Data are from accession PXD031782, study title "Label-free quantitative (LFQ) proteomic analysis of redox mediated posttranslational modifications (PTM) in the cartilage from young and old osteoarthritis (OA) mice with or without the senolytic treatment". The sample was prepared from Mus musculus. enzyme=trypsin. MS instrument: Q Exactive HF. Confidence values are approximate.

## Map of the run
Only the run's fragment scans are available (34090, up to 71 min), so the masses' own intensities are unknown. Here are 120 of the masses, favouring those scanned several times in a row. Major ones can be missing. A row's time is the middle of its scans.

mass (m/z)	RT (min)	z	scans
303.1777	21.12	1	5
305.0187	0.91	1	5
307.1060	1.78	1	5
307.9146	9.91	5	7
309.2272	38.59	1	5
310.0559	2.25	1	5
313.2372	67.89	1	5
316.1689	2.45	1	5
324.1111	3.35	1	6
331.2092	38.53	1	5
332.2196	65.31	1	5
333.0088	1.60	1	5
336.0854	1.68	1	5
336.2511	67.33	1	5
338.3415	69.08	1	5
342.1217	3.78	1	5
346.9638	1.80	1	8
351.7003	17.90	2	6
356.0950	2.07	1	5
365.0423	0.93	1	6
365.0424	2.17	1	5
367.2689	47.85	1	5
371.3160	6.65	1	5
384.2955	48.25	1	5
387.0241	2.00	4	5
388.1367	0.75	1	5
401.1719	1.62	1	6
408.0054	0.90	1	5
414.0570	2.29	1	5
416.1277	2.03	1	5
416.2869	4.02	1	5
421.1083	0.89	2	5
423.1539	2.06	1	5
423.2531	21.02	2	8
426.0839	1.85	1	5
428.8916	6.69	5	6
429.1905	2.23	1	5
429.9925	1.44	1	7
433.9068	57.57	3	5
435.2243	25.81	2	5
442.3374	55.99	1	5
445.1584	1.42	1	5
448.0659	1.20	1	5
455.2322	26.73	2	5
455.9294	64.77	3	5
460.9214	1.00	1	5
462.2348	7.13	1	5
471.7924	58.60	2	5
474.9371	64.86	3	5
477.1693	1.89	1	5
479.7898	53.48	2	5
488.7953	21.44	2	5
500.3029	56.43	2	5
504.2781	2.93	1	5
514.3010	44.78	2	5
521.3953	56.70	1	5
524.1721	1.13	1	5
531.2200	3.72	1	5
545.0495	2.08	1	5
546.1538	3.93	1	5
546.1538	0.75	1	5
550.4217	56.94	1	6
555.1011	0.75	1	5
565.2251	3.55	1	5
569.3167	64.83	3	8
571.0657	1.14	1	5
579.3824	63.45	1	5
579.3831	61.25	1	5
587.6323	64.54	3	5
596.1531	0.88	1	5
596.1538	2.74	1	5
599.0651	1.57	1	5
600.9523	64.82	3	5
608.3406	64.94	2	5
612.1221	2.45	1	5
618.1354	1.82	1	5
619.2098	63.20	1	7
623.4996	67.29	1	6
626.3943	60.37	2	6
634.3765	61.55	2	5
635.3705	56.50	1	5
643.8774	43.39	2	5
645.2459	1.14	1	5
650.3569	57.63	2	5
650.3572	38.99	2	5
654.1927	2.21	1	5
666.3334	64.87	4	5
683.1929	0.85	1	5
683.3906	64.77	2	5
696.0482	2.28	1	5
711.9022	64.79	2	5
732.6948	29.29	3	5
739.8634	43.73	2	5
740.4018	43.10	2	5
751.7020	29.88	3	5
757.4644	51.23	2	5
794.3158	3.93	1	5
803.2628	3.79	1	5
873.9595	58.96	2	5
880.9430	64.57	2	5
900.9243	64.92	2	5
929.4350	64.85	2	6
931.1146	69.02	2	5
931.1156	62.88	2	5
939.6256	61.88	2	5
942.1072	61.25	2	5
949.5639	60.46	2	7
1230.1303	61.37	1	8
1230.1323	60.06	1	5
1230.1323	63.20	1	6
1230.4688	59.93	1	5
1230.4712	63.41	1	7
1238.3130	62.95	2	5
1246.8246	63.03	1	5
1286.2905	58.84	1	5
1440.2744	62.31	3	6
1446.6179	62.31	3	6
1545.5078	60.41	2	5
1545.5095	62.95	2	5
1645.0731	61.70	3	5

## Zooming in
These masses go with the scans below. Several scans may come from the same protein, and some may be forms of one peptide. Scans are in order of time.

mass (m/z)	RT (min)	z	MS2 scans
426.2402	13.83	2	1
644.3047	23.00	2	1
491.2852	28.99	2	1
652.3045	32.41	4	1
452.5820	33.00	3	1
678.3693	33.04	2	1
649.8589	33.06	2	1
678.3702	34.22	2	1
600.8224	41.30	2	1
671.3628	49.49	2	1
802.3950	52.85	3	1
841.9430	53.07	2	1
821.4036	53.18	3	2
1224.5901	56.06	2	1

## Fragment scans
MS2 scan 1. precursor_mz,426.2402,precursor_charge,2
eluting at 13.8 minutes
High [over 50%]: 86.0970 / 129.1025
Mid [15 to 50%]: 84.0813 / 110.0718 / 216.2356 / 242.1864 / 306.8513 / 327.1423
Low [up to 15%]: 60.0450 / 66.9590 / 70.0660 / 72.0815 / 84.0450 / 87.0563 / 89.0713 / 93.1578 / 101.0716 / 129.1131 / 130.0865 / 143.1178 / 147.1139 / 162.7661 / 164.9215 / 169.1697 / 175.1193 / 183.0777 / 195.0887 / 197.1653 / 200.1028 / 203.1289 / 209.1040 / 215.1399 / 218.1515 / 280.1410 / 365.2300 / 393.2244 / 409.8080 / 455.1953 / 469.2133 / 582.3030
Identified fragments: -
Sequences that fit: no peptide assigned

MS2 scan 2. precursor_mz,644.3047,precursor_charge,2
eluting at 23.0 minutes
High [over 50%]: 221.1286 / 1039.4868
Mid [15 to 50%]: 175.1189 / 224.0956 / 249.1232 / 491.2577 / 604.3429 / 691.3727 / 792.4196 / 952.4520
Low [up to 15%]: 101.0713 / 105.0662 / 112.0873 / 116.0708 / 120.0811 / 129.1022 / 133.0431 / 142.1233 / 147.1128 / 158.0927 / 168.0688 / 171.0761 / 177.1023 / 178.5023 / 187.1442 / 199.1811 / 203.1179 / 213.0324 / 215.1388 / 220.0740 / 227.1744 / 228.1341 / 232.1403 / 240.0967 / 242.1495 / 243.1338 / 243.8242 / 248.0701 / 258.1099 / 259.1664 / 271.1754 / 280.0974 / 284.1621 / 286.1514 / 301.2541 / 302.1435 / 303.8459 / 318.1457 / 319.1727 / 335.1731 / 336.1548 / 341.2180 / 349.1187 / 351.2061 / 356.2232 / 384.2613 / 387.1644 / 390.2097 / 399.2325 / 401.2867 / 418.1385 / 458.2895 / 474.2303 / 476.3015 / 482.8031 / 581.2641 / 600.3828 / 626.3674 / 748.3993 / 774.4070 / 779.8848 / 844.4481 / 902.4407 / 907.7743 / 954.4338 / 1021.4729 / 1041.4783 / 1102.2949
Identified fragments:
- y1 +R, 175.1189
- y2 +G, 232.1403
- y3 +S, 319.1727
- y4 +A, 390.2097
- y5 +T, 491.2577
- y6 +I, 604.3429
- y7 +S, 691.3727
- y8 +T, 792.4196
- y9 +C(cam), 952.4520
- y10 +S, 1039.4868
- b2 +TF, 249.1232
- b3 +S, 336.1548
- y1-17, 158.0927
- y3-17, 302.1435
- y5-17, 474.2303
- y8-18, 774.4070
- y10-18, 1021.4729
- b3-18, 318.1457
- a2, 221.1286
- IT-28 internal, 187.1442
- IT internal, 215.1388
- SC(cam)-28 internal, 220.0740
- SC(cam) internal, 248.0701
- SC(cam)T internal, 349.1187
- imm(R-17), 112.0873
- imm(F), 120.0811
- imm(C(cam)), 133.0431
Sequences that fit:
  TFSC(cam)TSITASGR (near certain)

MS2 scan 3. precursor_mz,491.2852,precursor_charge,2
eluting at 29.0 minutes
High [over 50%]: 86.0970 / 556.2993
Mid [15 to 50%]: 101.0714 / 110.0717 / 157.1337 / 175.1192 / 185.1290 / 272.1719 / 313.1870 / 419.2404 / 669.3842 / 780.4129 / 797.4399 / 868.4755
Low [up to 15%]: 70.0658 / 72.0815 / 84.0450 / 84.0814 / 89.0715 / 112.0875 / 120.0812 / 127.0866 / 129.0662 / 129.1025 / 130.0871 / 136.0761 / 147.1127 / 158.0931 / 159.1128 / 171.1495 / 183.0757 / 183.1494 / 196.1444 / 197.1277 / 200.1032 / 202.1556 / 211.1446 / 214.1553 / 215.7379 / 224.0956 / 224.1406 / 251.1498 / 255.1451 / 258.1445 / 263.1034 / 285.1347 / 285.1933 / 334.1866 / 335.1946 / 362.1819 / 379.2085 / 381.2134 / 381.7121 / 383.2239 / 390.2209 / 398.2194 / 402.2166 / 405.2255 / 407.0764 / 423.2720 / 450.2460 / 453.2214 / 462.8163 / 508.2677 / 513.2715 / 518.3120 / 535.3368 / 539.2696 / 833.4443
Identified fragments:
- y1 +R, 175.1192
- y2 +P, 272.1719
- y3 +F, 419.2404
- y4 +H, 556.2993
- y5 +I, 669.3842
- y5(2+), 335.1946
- y6 +Q, 797.4399
- y7 +A, 868.4755
- b2 +LA, 185.1290
- b3 +Q, 313.1870
- y1-17, 158.0931
- y2-17, 255.1451
- y3-17, 402.2166
- y4-17, 539.2696
- y6-17, 780.4129
- a2, 157.1337
- a3, 285.1933
- AQ internal, 200.1032
- IH internal, 251.1498
- HF internal, 285.1347
- QIH internal, 379.2085
- IHF internal, 398.2194
- AQIH internal, 450.2460
- imm(P), 70.0658
- imm(Q-17), 84.0450
- imm(L/I), 86.0970
- imm(Q), 101.0714
- imm(H), 110.0717
- imm(R-17), 112.0875
- imm(F), 120.0812
Sequences that fit:
  LAQIHFPR (near certain)

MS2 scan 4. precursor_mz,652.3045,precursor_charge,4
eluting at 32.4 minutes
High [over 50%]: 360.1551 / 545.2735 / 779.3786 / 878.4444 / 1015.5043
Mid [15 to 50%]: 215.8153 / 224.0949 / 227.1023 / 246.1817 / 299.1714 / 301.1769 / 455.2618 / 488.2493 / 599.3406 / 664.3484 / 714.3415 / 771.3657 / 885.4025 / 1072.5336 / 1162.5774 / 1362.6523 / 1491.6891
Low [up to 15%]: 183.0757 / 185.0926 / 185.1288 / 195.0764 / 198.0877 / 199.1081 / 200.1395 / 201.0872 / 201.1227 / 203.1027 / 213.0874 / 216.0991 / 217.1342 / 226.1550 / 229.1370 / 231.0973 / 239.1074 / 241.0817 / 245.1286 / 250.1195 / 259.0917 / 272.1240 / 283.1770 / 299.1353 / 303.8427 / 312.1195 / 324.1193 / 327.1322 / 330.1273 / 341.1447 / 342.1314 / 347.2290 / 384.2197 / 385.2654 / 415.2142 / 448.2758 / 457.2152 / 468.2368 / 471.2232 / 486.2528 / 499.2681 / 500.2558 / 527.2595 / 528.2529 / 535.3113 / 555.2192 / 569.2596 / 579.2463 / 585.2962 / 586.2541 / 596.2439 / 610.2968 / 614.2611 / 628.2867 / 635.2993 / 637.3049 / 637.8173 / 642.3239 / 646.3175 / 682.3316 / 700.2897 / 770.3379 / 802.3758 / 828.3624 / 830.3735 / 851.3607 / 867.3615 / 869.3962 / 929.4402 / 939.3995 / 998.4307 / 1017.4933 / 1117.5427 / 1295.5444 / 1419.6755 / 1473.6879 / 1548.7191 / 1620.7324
Identified fragments:
- y2 +VK, 246.1817
- y3 +T, 347.2290
- y4 +T, 448.2758
- y5 +S, 535.3113
- y6 +E, 664.3484
- y7 +D, 779.3786
- y8 +V, 878.4444
- y9 +H, 1015.5043
- y10 +F, 1162.5774
- y11(2+) +E, 646.3175
- y12 +A, 1362.6523
- y13 +E, 1491.6891
- y14 +E, 1620.7324
- b2 +(cam)-KP, 283.1770
- b4 +FD, 545.2735
- b5 +P, 642.3239
- b6 +E, 771.3657
- b7 +N, 885.4025
- y11-18(2+), 637.3049
- y13-18, 1473.6879
- b4-18, 527.2595
- b4-17, 528.2529
- b10-17(2+), 614.2611
- p(3+), 869.3962
- EA-18 internal, 183.0757
- DP-28 internal, 185.0926
- NT-18 internal, 198.0877
- PE-28 internal, 199.1081
- EA internal, 201.0872
- TV internal, 201.1227
- TT internal, 203.1027
- DP internal, 213.0874
- NT internal, 216.0991
- PF-28 internal, 217.1342
- PE internal, 227.1023
- TE internal, 231.0973
- EE-18 internal, 241.0817
- PF internal, 245.1286
- EE internal, 259.0917
- EEA-18 internal, 312.1195
- DPE-18 internal, 324.1193
- EEA internal, 330.1273
- PEN internal, 341.1447
- DPE internal, 342.1314
- PFD internal, 360.1551
- PFDPE internal, 586.2541
- PFDPEN internal, 700.2897
Sequences that fit:
  (cam)-KPFDPENTEEAEFHVDESTTVK (likely)

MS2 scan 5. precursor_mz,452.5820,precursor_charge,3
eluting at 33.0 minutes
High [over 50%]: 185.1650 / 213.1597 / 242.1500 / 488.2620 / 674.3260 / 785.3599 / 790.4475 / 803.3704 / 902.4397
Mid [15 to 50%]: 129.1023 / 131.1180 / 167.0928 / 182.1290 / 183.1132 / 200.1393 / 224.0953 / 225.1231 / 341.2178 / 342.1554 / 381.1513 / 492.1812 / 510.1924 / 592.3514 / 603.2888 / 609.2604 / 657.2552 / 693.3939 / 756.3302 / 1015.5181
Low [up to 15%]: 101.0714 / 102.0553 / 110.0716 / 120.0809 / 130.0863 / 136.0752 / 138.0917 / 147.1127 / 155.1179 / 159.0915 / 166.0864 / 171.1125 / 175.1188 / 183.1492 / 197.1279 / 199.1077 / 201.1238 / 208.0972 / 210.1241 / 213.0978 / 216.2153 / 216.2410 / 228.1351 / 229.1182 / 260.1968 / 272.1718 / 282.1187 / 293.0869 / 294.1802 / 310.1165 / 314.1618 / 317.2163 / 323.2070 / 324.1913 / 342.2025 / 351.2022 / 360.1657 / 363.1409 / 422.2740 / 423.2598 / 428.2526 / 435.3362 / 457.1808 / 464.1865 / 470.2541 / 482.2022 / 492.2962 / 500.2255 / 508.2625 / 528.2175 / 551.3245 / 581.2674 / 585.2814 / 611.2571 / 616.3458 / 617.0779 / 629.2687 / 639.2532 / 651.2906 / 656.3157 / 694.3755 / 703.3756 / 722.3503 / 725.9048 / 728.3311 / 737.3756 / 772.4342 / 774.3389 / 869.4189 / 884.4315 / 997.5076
Identified fragments:
- y1 +K, 147.1127
- y2 +F, 294.1802
- y3 +H(cam), 488.2620
- y4 +D, 603.2888
- y5 +A, 674.3260
- y6 +E, 803.3704
- y7 +V, 902.4397
- y8 +L, 1015.5181
- y8(2+), 508.2625
- b2 +IQ, 242.1500
- b3 +V, 341.2178
- y1-18, 129.1023
- y1-17, 130.0863
- y3-18, 470.2541
- y4-18, 585.2814
- y5-18, 656.3157
- y6-18, 785.3599
- y7-18, 884.4315
- y8-18, 997.5076
- b2-17, 225.1231
- b3-18, 323.2070
- b3-17, 324.1913
- LVE internal, 342.2025
- ADH(cam) internal, 381.1513
- DH(cam)F internal, 457.1808
- EADH(cam) internal, 510.1924
- ADH(cam)F internal, 528.2175
- imm(Q), 101.0714
- imm(E), 102.0553
- imm(H), 110.0716
- imm(F), 120.0809
Sequences that fit:
  IQVLVEADH(cam)FK (likely)

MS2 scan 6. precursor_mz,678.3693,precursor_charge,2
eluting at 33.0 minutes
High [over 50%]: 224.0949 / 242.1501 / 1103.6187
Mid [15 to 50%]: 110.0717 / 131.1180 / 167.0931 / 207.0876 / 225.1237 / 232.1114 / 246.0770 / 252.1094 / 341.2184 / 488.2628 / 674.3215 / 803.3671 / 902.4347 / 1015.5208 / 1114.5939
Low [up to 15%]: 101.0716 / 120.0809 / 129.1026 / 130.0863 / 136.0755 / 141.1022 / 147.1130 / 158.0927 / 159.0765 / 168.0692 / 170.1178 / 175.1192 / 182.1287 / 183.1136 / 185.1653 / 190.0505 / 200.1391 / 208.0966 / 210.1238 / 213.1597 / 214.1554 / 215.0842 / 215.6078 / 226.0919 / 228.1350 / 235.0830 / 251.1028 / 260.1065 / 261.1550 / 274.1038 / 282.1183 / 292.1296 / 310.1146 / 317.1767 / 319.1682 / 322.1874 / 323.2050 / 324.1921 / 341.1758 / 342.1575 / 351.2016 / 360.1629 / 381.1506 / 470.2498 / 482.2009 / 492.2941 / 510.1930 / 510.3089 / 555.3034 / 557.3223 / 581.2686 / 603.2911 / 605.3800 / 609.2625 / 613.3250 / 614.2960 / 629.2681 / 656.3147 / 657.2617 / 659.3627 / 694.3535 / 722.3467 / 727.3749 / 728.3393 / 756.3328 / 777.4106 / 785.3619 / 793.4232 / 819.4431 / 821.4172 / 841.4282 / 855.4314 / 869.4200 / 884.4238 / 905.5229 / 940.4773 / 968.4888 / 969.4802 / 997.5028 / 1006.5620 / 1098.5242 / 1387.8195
Identified fragments:
- y1 +K, 147.1130
- y3 +H(cam)F, 488.2628
- y4 +D, 603.2911
- y5 +A, 674.3215
- y6 +E, 803.3671
- y7 +V, 902.4347
- y8 +L, 1015.5208
- y9 +V, 1114.5939
- b2 +IQ, 242.1501
- b3 +V, 341.2184
- y1-18, 129.1026
- y1-17, 130.0863
- y3-18, 470.2498
- y5-18, 656.3147
- y6-18, 785.3619
- y7-18, 884.4238
- y8-18, 997.5028
- b2-17, 225.1237
- b3-18, 323.2050
- b3-17, 324.1921
- a2, 214.1554
- VL-28 internal, 185.1653
- QV-28 internal, 200.1391
- VL internal, 213.1597
- QV internal, 228.1350
- DH(cam)-28 internal, 282.1183
- DH(cam) internal, 310.1146
- H(cam)F internal, 342.1575
- ADH(cam) internal, 381.1506
- EADH(cam) internal, 510.1930
- imm(Q), 101.0716
- imm(H), 110.0717
- imm(F), 120.0809
Sequences that fit:
  IQVLVEADH(cam)FK (toss-up)

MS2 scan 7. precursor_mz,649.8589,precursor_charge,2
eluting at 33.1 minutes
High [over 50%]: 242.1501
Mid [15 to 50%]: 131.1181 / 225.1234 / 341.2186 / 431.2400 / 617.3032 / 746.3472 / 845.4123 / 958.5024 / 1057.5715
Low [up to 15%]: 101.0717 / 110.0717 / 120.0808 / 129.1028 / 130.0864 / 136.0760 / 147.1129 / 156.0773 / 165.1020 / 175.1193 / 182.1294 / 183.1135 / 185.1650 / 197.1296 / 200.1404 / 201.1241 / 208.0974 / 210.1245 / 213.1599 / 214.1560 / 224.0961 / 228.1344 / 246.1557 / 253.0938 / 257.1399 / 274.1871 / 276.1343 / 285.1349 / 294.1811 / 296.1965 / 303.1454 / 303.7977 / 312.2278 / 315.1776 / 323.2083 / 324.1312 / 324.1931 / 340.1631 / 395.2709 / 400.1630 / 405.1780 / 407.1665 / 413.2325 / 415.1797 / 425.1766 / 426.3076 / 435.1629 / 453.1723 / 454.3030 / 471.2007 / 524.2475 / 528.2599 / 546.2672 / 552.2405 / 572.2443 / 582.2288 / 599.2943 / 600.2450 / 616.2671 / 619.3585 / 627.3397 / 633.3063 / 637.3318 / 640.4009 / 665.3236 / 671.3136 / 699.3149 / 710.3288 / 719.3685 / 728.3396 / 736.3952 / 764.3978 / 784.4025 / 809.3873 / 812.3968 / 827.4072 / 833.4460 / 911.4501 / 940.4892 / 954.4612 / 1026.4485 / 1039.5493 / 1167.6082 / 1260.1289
Identified fragments:
- y1 +K, 147.1129
- y2 +F, 294.1811
- y3 +H, 431.2400
- y4 +D, 546.2672
- y5 +A, 617.3032
- y6 +E, 746.3472
- y7 +V, 845.4123
- y8 +L, 958.5024
- y9 +V, 1057.5715
- b2 +IQ, 242.1501
- b3 +V, 341.2186
- b4 +L, 454.3030
- y1-18, 129.1028
- y1-17, 130.0864
- y3-18, 413.2325
- y4-18, 528.2599
- y5-18, 599.2943
- y6-18, 728.3396
- y7-18, 827.4072
- y8-18, 940.4892
- y9-18, 1039.5493
- y10-18, 1167.6082
- b2-17, 225.1234
- b3-18, 323.2083
- b3-17, 324.1931
- a2, 214.1560
- a4, 426.3076
- VL-28 internal, 185.1650
- QV-28 internal, 200.1404
- VL internal, 213.1599
- QV internal, 228.1344
- DH internal, 253.0938
- HF-28 internal, 257.1399
- HF internal, 285.1349
- VLV internal, 312.2278
- ADH internal, 324.1312
- DHF internal, 400.1630
- VEAD internal, 415.1797
- EADH internal, 453.1723
- ADHF internal, 471.2007
- imm(Q), 101.0717
- imm(H), 110.0717
- imm(F), 120.0808
Sequences that fit:
  IQVLVEADHFK (near certain)

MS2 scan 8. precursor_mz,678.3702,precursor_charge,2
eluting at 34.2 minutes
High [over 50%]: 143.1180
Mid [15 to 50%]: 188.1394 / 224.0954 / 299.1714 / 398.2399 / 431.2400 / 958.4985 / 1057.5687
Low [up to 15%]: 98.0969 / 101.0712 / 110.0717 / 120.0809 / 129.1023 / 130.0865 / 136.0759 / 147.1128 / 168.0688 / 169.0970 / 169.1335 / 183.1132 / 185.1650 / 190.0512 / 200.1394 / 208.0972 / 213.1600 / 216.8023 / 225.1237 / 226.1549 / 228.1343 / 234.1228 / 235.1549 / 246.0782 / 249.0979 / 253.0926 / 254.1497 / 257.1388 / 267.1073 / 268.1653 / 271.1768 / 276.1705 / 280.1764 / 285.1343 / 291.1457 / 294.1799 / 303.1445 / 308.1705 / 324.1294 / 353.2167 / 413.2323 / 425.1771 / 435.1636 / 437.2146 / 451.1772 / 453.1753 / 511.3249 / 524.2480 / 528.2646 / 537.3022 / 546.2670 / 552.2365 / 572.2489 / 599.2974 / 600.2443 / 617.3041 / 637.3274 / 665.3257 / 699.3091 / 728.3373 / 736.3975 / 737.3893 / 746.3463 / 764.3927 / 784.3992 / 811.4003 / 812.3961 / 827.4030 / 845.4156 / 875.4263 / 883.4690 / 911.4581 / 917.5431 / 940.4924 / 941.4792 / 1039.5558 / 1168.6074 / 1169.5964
Relative to scan 7, the neutral mass is about 57.02 Da heavier. Recurring here: scan 7's y2, y3, y4, y5, y6, y7, y8 and y9. Moved by the same mass: scan 7's b2 to 299.1714, b3 to 398.2399, b4 to 511.3249.
Identified fragments:
- y1 +K, 147.1128
- y2 +F, 294.1799
- y3 +H, 431.2400
- y4 +D, 546.2670
- y5 +A, 617.3041
- y6 +E, 746.3463
- y7 +V, 845.4156
- y8 +L, 958.4985
- y9 +V, 1057.5687
- b2 +(cam)-IQ, 299.1714
- b3 +V, 398.2399
- b4 +L, 511.3249
- y1-18, 129.1023
- y1-17, 130.0865
- y2-18, 276.1705
- y3-18, 413.2323
- y5-18, 599.2974
- y6-18, 728.3373
- y7-18, 827.4030
- y8-18, 940.4924
- y8-17, 941.4792
- y9-18, 1039.5558
- y10-17, 1168.6074
- a1, 143.1180
- a2, 271.1768
- VL-28 internal, 185.1650
- QV-28 internal, 200.1394
- VL internal, 213.1600
- QV internal, 228.1343
- DH internal, 253.0926
- HF-28 internal, 257.1388
- HF internal, 285.1343
- ADH internal, 324.1294
- EADH internal, 453.1753
- imm(Q), 101.0712
- imm(H), 110.0717
- imm(F), 120.0809
Sequences that fit:
  (cam)-IQVLVEADHFK (likely)

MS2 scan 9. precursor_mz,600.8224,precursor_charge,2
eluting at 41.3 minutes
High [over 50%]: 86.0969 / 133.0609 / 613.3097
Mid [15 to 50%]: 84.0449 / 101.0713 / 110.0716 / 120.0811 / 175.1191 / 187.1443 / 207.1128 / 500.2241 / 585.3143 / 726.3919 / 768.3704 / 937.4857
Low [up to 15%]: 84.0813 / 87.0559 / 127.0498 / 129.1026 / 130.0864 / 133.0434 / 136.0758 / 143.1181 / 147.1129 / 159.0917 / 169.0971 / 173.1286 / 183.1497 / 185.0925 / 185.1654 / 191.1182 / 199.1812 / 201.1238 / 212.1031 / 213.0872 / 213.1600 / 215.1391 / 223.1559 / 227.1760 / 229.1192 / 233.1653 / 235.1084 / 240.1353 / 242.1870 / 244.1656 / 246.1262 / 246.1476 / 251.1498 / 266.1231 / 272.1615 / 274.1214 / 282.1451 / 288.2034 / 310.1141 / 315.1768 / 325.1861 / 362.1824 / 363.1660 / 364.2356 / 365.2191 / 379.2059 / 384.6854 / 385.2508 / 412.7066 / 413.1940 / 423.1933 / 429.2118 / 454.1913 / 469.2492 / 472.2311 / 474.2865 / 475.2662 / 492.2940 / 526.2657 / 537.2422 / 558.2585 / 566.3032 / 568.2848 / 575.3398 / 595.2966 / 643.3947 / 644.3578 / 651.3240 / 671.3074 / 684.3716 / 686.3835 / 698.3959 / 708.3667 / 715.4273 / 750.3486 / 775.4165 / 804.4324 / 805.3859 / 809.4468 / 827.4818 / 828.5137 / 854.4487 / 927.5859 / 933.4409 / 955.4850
Identified fragments:
- y1 +N, 133.0609
- y2 +L, 246.1476
- b2 +SF, 235.1084
- b3 +Q, 363.1660
- b4 +H, 500.2241
- b5 +L, 613.3097
- b6 +L, 726.3919
- b7 +Q, 854.4487
- y2-17, 229.1192
- b5-18, 595.2966
- b8-18, 937.4857
- b8-18(2+), 469.2492
- a2, 207.1128
- a4, 472.2311
- a5, 585.3143
- a6, 698.3959
- TL-28 internal, 187.1443
- LL-28 internal, 199.1812
- TL internal, 215.1391
- HL-28 internal, 223.1559
- LL internal, 227.1760
- HL internal, 251.1498
- QH internal, 266.1231
- HLL internal, 364.2356
- QHL internal, 379.2059
- FQH internal, 413.1940
- QHLL internal, 492.2940
- imm(Q-17), 84.0449
- imm(L/I), 86.0969
- imm(N), 87.0559
- imm(Q), 101.0713
- imm(H), 110.0716
- imm(F), 120.0811
Sequences that fit:
  SFQHLLQTLN (near certain)

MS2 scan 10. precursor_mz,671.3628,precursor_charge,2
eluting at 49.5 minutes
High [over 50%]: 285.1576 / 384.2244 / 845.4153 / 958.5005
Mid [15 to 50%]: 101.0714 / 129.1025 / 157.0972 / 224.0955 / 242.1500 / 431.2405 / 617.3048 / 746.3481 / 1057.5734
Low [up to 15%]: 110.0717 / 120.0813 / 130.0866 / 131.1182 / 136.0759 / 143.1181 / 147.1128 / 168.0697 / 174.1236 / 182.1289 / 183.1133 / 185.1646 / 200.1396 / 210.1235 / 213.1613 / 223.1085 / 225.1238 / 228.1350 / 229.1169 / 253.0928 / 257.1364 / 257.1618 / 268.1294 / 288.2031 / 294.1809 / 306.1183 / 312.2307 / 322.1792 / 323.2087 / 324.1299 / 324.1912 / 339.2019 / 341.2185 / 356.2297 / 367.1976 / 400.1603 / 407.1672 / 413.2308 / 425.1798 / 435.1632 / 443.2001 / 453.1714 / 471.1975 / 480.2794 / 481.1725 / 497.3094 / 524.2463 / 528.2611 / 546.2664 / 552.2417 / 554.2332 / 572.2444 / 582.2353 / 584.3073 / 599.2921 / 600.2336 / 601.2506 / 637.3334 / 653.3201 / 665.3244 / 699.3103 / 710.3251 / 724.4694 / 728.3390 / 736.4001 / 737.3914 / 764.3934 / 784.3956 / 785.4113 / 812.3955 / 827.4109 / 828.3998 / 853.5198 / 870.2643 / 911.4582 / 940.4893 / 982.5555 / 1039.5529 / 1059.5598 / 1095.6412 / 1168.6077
Relative to scan 7, the neutral mass is about 43.01 Da heavier. The peaks in common include scan 7's y2, y3, y4, y5, y6, y7, y8 and y9. Shifted by that mass: scan 7's b2 to 285.1576, b3 to 384.2244, b4 to 497.3094.
Identified fragments:
- y1 +K, 147.1128
- y2 +F, 294.1809
- y3 +H, 431.2405
- y4 +D, 546.2664
- y5 +A, 617.3048
- y6 +E, 746.3481
- y7 +V, 845.4153
- y8 +L, 958.5005
- y9 +V, 1057.5734
- b1 +(carb)-I, 157.0972
- b2 +Q, 285.1576
- b3 +V, 384.2244
- b4 +L, 497.3094
- y1-17, 130.0866
- y3-18, 413.2308
- y4-18, 528.2611
- y5-18, 599.2921
- y6-18, 728.3390
- y7-18, 827.4109
- y8-18, 940.4893
- y9-18, 1039.5529
- y10-17, 1168.6077
- y10-18(2+), 584.3073
- b2-17, 268.1294
- b3-17, 367.1976
- b4-17, 480.2794
- a1, 129.1025
- a2, 257.1618
- a3, 356.2297
- VL-28 internal, 185.1646
- QV-28 internal, 200.1396
- VL internal, 213.1613
- QV internal, 228.1350
- VE internal, 229.1169
- DH internal, 253.0928
- VLV internal, 312.2307
- ADH internal, 324.1299
- QVL internal, 341.2185
- DHF internal, 400.1603
- EADH internal, 453.1714
- ADHF internal, 471.1975
- imm(Q), 101.0714
- imm(H), 110.0717
- imm(F), 120.0813
Sequences that fit:
  (carb)-IQVLVEADHFK (very likely)

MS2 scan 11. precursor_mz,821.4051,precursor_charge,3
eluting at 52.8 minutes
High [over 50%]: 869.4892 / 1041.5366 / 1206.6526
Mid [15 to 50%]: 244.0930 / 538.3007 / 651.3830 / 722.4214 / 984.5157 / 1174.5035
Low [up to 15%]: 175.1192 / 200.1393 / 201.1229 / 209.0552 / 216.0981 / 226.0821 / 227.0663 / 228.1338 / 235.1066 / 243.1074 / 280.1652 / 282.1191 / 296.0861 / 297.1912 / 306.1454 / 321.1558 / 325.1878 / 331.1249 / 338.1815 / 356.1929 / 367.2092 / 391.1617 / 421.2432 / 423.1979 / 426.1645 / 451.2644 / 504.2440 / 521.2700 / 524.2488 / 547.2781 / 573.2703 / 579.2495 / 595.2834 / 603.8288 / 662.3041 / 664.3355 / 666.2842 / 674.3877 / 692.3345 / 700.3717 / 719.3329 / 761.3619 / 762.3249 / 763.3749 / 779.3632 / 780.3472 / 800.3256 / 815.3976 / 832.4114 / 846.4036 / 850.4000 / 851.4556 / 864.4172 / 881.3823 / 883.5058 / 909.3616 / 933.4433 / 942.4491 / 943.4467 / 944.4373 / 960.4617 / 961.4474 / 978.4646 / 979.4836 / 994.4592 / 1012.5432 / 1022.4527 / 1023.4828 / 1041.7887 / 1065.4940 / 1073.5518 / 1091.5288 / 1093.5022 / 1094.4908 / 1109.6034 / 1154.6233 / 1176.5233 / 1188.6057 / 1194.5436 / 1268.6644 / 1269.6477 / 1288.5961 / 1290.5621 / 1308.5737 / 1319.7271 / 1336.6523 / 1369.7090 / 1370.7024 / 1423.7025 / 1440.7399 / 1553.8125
Identified fragments:
- y1 +R, 175.1192
- y2 +Y, 338.1815
- y3 +L, 451.2644
- y4 +S, 538.3007
- y5 +I, 651.3830
- y6 +A, 722.4214
- y7 +F, 869.4892
- y8 +D, 984.5157
- y9 +G, 1041.5366
- y9(2+), 521.2700
- y10 +L, 1154.6233
- y11 +N, 1268.6644
- y12 +T, 1369.7090
- y13 +A, 1440.7399
- y14 +I, 1553.8125
- b2 +DQ, 244.0930
- b3 +S, 331.1249
- b8, 909.3616
- b9 +I, 1022.4527
- b10 +A, 1093.5022
- b11 +T, 1194.5436
- b12 +N, 1308.5737
- y2-17, 321.1558
- b2-18, 226.0821
- b2-17, 227.0663
- b7-18, 762.3249
- b11-18, 1176.5233
- b12-18, 1290.5621
- a2, 216.0981
- a9, 994.4592
- a10, 1065.4940
- p-18(3+), 815.3976
- NL-28 internal, 200.1393
- IS internal, 201.1229
- NL internal, 228.1338
- SH(cam) internal, 282.1191
- GDFA internal, 391.1617
- SH(cam)EI internal, 524.2488
- PASH(cam)E internal, 579.2495
- PASH(cam)EI internal, 692.3345
- y12 isotope, 1370.7024
Sequences that fit:
  DQSPASH(cam)EIATNLGDFAISLYR (likely)

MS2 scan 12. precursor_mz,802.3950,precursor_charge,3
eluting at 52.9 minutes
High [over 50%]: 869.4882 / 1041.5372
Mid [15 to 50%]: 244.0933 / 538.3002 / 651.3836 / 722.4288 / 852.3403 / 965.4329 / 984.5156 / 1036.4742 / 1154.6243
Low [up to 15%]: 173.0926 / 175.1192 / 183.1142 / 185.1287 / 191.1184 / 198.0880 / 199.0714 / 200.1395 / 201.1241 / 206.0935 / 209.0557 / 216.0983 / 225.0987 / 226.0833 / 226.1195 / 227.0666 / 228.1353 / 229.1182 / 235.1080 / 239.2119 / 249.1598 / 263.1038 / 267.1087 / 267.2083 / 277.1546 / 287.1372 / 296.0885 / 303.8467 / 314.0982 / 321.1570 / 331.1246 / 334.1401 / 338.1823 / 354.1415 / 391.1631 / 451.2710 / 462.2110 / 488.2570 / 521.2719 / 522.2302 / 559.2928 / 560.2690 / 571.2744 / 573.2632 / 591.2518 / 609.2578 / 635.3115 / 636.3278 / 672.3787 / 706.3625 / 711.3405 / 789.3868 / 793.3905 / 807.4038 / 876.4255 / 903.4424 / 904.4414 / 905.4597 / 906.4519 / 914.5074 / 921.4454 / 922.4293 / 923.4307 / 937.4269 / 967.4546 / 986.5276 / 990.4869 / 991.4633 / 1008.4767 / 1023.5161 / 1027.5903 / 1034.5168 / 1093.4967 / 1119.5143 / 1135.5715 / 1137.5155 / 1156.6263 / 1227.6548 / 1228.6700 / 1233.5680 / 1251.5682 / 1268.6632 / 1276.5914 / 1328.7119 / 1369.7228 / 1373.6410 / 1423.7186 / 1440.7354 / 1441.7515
Identified fragments:
- y1 +R, 175.1192
- y2 +Y, 338.1823
- y3 +L, 451.2710
- y4 +S, 538.3002
- y5 +I, 651.3836
- y6 +A, 722.4288
- y7 +F, 869.4882
- y8 +D, 984.5156
- y9 +G, 1041.5372
- y9(2+), 521.2719
- y10 +L, 1154.6243
- y11 +N, 1268.6632
- y12 +T, 1369.7228
- y13 +A, 1440.7354
- b2 +DQ, 244.0933
- b3 +S, 331.1246
- b8, 852.3403
- b9 +I, 965.4329
- b10 +A, 1036.4742
- b11 +T, 1137.5155
- b12 +N, 1251.5682
- b14(2+) +LG, 711.3405
- b20(2+), 1034.5168
- y2-17, 321.1570
- y9-18, 1023.5161
- y13-17, 1423.7186
- b2-18, 226.0833
- b2-17, 227.0666
- b3-17, 314.0982
- b11-18, 1119.5143
- a2, 216.0983
- a10, 1008.4767
- AT internal, 173.0926
- IS-18 internal, 183.1142
- IA internal, 185.1287
- NL-28 internal, 200.1395
- IS internal, 201.1241
- SH internal, 225.0987
- NL internal, 228.1353
- DF-28 internal, 235.1080
- LY-28 internal, 249.1598
- DF internal, 263.1038
- HE internal, 267.1087
- LY internal, 277.1546
- ATN internal, 287.1372
- DFA internal, 334.1401
- SHE internal, 354.1415
- GDFA internal, 391.1631
- PASHE internal, 522.2302
- PASHEI internal, 635.3115
Sequences that fit:
  DQSPASHEIATNLGDFAISLYR (near certain)

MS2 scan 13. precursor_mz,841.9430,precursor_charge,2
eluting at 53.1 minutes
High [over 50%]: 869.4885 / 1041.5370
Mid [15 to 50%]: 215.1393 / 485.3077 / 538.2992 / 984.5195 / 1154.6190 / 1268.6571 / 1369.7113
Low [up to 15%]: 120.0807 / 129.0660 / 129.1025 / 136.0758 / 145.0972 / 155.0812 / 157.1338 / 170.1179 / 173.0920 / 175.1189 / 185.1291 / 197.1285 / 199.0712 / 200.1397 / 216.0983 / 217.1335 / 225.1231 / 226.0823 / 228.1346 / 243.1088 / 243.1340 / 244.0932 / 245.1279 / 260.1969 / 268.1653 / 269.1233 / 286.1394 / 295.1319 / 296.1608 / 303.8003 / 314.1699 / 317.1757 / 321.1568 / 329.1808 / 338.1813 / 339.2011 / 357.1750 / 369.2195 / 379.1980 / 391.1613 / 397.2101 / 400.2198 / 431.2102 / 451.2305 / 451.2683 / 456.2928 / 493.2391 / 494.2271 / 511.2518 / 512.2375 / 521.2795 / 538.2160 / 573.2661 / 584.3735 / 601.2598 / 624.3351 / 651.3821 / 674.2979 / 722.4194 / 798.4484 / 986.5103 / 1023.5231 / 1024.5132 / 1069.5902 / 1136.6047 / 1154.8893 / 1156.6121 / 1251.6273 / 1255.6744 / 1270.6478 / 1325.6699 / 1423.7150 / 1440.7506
Relative to scan 12, the neutral mass is about 722.29 Da lighter. Shared peaks include scan 12's y6, y7, y8, y9, y10, y11, y12 and y13. Moved by the same mass: that scan's b9 to 243.1340 (b2 here).
Identified fragments:
- y1 +R, 175.1189
- y2 +Y, 338.1813
- y3 +L, 451.2683
- y4 +S, 538.2992
- y5 +I, 651.3821
- y6 +A, 722.4194
- y7 +F, 869.4885
- y8 +D, 984.5195
- y9 +G, 1041.5370
- y10 +L, 1154.6190
- y11 +N, 1268.6571
- y12 +T, 1369.7113
- y13 +A, 1440.7506
- b2 +EI, 243.1340
- b3 +A, 314.1699
- y2-17, 321.1568
- y9-18, 1023.5231
- y9-17, 1024.5132
- y10-18, 1136.6047
- y11-17, 1251.6273
- y13-17, 1423.7150
- b2-18, 225.1231
- b3-18, 296.1608
- b4-18, 397.2101
- b5-18, 511.2518
- b5-17, 512.2375
- b6-18, 624.3351
- a2, 215.1393
- AT-28 internal, 145.0972
- AT-18 internal, 155.0812
- IA-28 internal, 157.1338
- AT internal, 173.0920
- IA internal, 185.1291
- NL-28 internal, 200.1397
- TN internal, 216.0983
- NL internal, 228.1346
- LGD internal, 286.1394
- TNL internal, 329.1808
- GDFA internal, 391.1613
- IATN internal, 400.2198
- imm(F), 120.0807
- imm(Y), 136.0758
Sequences that fit:
  EIATNLGDFAISLYR (near certain)

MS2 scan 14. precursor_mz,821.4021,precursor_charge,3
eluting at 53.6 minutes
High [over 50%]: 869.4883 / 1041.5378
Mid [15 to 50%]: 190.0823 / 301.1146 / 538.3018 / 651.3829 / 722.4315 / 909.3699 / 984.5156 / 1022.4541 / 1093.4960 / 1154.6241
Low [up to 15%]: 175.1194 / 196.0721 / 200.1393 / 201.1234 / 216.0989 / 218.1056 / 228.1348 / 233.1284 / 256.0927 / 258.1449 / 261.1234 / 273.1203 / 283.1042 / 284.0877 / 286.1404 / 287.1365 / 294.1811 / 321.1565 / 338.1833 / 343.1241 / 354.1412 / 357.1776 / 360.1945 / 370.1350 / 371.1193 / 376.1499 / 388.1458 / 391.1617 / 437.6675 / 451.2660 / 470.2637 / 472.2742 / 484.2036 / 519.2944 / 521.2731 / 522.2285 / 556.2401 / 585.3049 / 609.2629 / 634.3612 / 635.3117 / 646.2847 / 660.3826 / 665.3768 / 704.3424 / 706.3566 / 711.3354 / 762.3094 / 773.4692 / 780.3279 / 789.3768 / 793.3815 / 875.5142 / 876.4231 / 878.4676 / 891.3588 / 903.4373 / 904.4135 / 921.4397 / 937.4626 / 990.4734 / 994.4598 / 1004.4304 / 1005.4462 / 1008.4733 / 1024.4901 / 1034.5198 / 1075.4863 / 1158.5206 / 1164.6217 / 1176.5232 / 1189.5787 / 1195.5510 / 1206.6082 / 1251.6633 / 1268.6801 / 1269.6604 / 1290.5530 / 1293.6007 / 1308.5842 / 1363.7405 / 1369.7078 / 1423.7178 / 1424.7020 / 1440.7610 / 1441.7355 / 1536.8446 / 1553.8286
Compared with scan 12, this peptide measures about 57.02 Da heavier. Shared peaks include scan 12's y7, y8, y9, y9(2+), y10, y11, y12 and y13. Moved by the same mass: that scan's b2 to 301.1146, b3 to 388.1458, b8 to 909.3699, b9 to 1022.4541, b10 to 1093.4960.
Identified fragments:
- y1 +R, 175.1194
- y2 +Y, 338.1833
- y3 +L, 451.2660
- y4 +S, 538.3018
- y5 +I, 651.3829
- y7 +FA, 869.4883
- y8 +D, 984.5156
- y9 +G, 1041.5378
- y9(2+), 521.2731
- y10 +L, 1154.6241
- y11 +N, 1268.6801
- y12 +T, 1369.7078
- y13 +A, 1440.7610
- y14 +I, 1553.8286
- b2 +(cam)-DQ, 301.1146
- b3 +S, 388.1458
- b5 +PA, 556.2401
- b7 +SH, 780.3279
- b8 +E, 909.3699
- b9 +I, 1022.4541
- b10 +A, 1093.4960
- b12 +TN, 1308.5842
- b13(2+) +L, 711.3354
- y2-17, 321.1565
- y5-17, 634.3612
- y13-17, 1423.7178
- b2-18, 283.1042
- b2-17, 284.0877
- b3-18, 370.1350
- b3-17, 371.1193
- b7-18, 762.3094
- b8-18, 891.3588
- b10-18, 1075.4863
- b11-18, 1176.5232
- b12-17(2+), 646.2847
- a2, 273.1203
- a9, 994.4598
- NL-28 internal, 200.1393
- IS internal, 201.1234
- QS internal, 216.0989
- NL internal, 228.1348
- LGD internal, 286.1404
- ATN internal, 287.1365
- SHE internal, 354.1412
- GDFA internal, 391.1617
- PASHE internal, 522.2285
- PASHEI internal, 635.3117
Sequences that fit:
  (cam)-DQSPASHEIATNLGDFAISLYR (likely)

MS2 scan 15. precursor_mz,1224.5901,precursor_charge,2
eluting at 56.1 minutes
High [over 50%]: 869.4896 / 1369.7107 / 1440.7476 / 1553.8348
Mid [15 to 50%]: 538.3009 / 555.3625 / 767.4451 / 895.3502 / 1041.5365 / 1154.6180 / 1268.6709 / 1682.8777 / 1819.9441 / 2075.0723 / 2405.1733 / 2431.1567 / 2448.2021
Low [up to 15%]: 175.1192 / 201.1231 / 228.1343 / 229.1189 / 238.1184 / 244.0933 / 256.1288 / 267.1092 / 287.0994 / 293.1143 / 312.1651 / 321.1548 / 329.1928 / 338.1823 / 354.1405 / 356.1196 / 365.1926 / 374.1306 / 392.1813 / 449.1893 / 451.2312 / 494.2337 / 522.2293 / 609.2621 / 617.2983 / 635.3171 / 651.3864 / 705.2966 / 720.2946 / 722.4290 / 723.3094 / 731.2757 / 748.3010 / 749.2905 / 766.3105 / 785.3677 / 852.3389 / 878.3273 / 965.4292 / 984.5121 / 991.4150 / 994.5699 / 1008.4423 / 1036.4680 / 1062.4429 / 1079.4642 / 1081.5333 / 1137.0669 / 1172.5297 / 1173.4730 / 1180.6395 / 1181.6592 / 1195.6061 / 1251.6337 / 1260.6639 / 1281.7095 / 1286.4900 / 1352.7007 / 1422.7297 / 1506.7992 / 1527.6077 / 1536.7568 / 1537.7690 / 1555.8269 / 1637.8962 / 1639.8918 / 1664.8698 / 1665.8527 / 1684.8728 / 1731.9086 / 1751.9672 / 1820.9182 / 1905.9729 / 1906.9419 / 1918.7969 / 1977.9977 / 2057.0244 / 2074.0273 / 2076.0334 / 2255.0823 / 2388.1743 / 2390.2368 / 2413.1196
Compared with scan 12, this peptide measures about 43.00 Da heavier. Shared peaks include that scan's y6, y7, y8, y9, y10, y11, y12 and y13. Shifted by that mass: that scan's b2 to 287.0994, b3 to 374.1306, b8 to 895.3502, b9 to 1008.4423, b10 to 1079.4642.
Identified fragments:
- y1 +R, 175.1192
- y2 +Y, 338.1823
- y4 +SL, 538.3009
- y5 +I, 651.3864
- y6 +A, 722.4290
- y7 +F, 869.4896
- y8 +D, 984.5121
- y9 +G, 1041.5365
- y10 +L, 1154.6180
- y11 +N, 1268.6709
- y12 +T, 1369.7107
- y13 +A, 1440.7476
- y14 +I, 1553.8348
- y15 +E, 1682.8777
- y16 +H, 1819.9441
- y17 +S, 1906.9419
- y18 +A, 1977.9977
- y19 +P, 2075.0723
- y20(2+) +S, 1081.5333
- b2 +(carb)-DQ, 287.0994
- b3 +S, 374.1306
- b7, 766.3105
- b8 +E, 895.3502
- b9 +I, 1008.4423
- b10 +A, 1079.4642
- y2-17, 321.1548
- y11-17, 1251.6337
- y12-17, 1352.7007
- y13-18, 1422.7297
- y15-18, 1664.8698
- y15-17, 1665.8527
- y19-18, 2057.0244
- y21-17(2+), 1137.0669
- b3-18, 356.1196
- b7-18, 748.3010
- b7-17, 749.2905
- b8-17, 878.3273
- b9-17, 991.4150
- b10-17, 1062.4429
- IS internal, 201.1231
- NL internal, 228.1343
- SPA-18 internal, 238.1184
- SPA internal, 256.1288
- HE internal, 267.1092
- SHE internal, 354.1405
- HEIA internal, 451.2312
- PASHE internal, 522.2293
- PASHEI internal, 635.3171
Sequences that fit:
  (carb)-DQSPASHEIATNLGDFAISLYR (very likely)

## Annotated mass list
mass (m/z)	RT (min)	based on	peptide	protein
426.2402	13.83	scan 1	not assigned	-
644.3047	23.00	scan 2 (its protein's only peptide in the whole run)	TFSC(cam)TSITASGR	Retnlg (rests on one peptide)
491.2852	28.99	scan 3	LAQIHFPR	Serpina1a (or a close relative)
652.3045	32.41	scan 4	(cam)-KPFDPENTEEAEFHVDESTTVK (uncertain)	Serpina1a (or a close relative), if the peptide is right
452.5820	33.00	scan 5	IQVLVEADH(cam)FK (uncertain)	Lgals3, if the peptide is right
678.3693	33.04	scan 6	IQVLVEADH(cam)FK (uncertain)	Lgals3, if the peptide is right
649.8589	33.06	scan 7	IQVLVEADHFK	Lgals3
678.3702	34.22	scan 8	(cam)-IQVLVEADHFK (uncertain)	Lgals3, if the peptide is right
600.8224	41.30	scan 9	SFQHLLQTLN	Serpina1a (or a close relative)
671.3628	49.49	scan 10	(carb)-IQVLVEADHFK	Lgals3
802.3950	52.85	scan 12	DQSPASHEIATNLGDFAISLYR	Serpina1a (or a close relative)
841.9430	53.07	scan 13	EIATNLGDFAISLYR	Serpina1a (or a close relative)
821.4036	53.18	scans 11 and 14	(cam)-DQSPASHEIATNLGDFAISLYR (uncertain)	Serpina1a (or a close relative), if the peptide is right
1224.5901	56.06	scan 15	(carb)-DQSPASHEIATNLGDFAISLYR	Serpina1a (or a close relative)

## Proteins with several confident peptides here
- Scans 3, 9, 12, 13 and 15: 4 peptides of Alpha-1-antitrypsin 1-1 (Serpina1a, P07758). These scans cover residues 36-57, 113-122 and 301-308 of its 413 residues. Each could also come from a close relative. Scans 4, 11 and 14 may belong here too.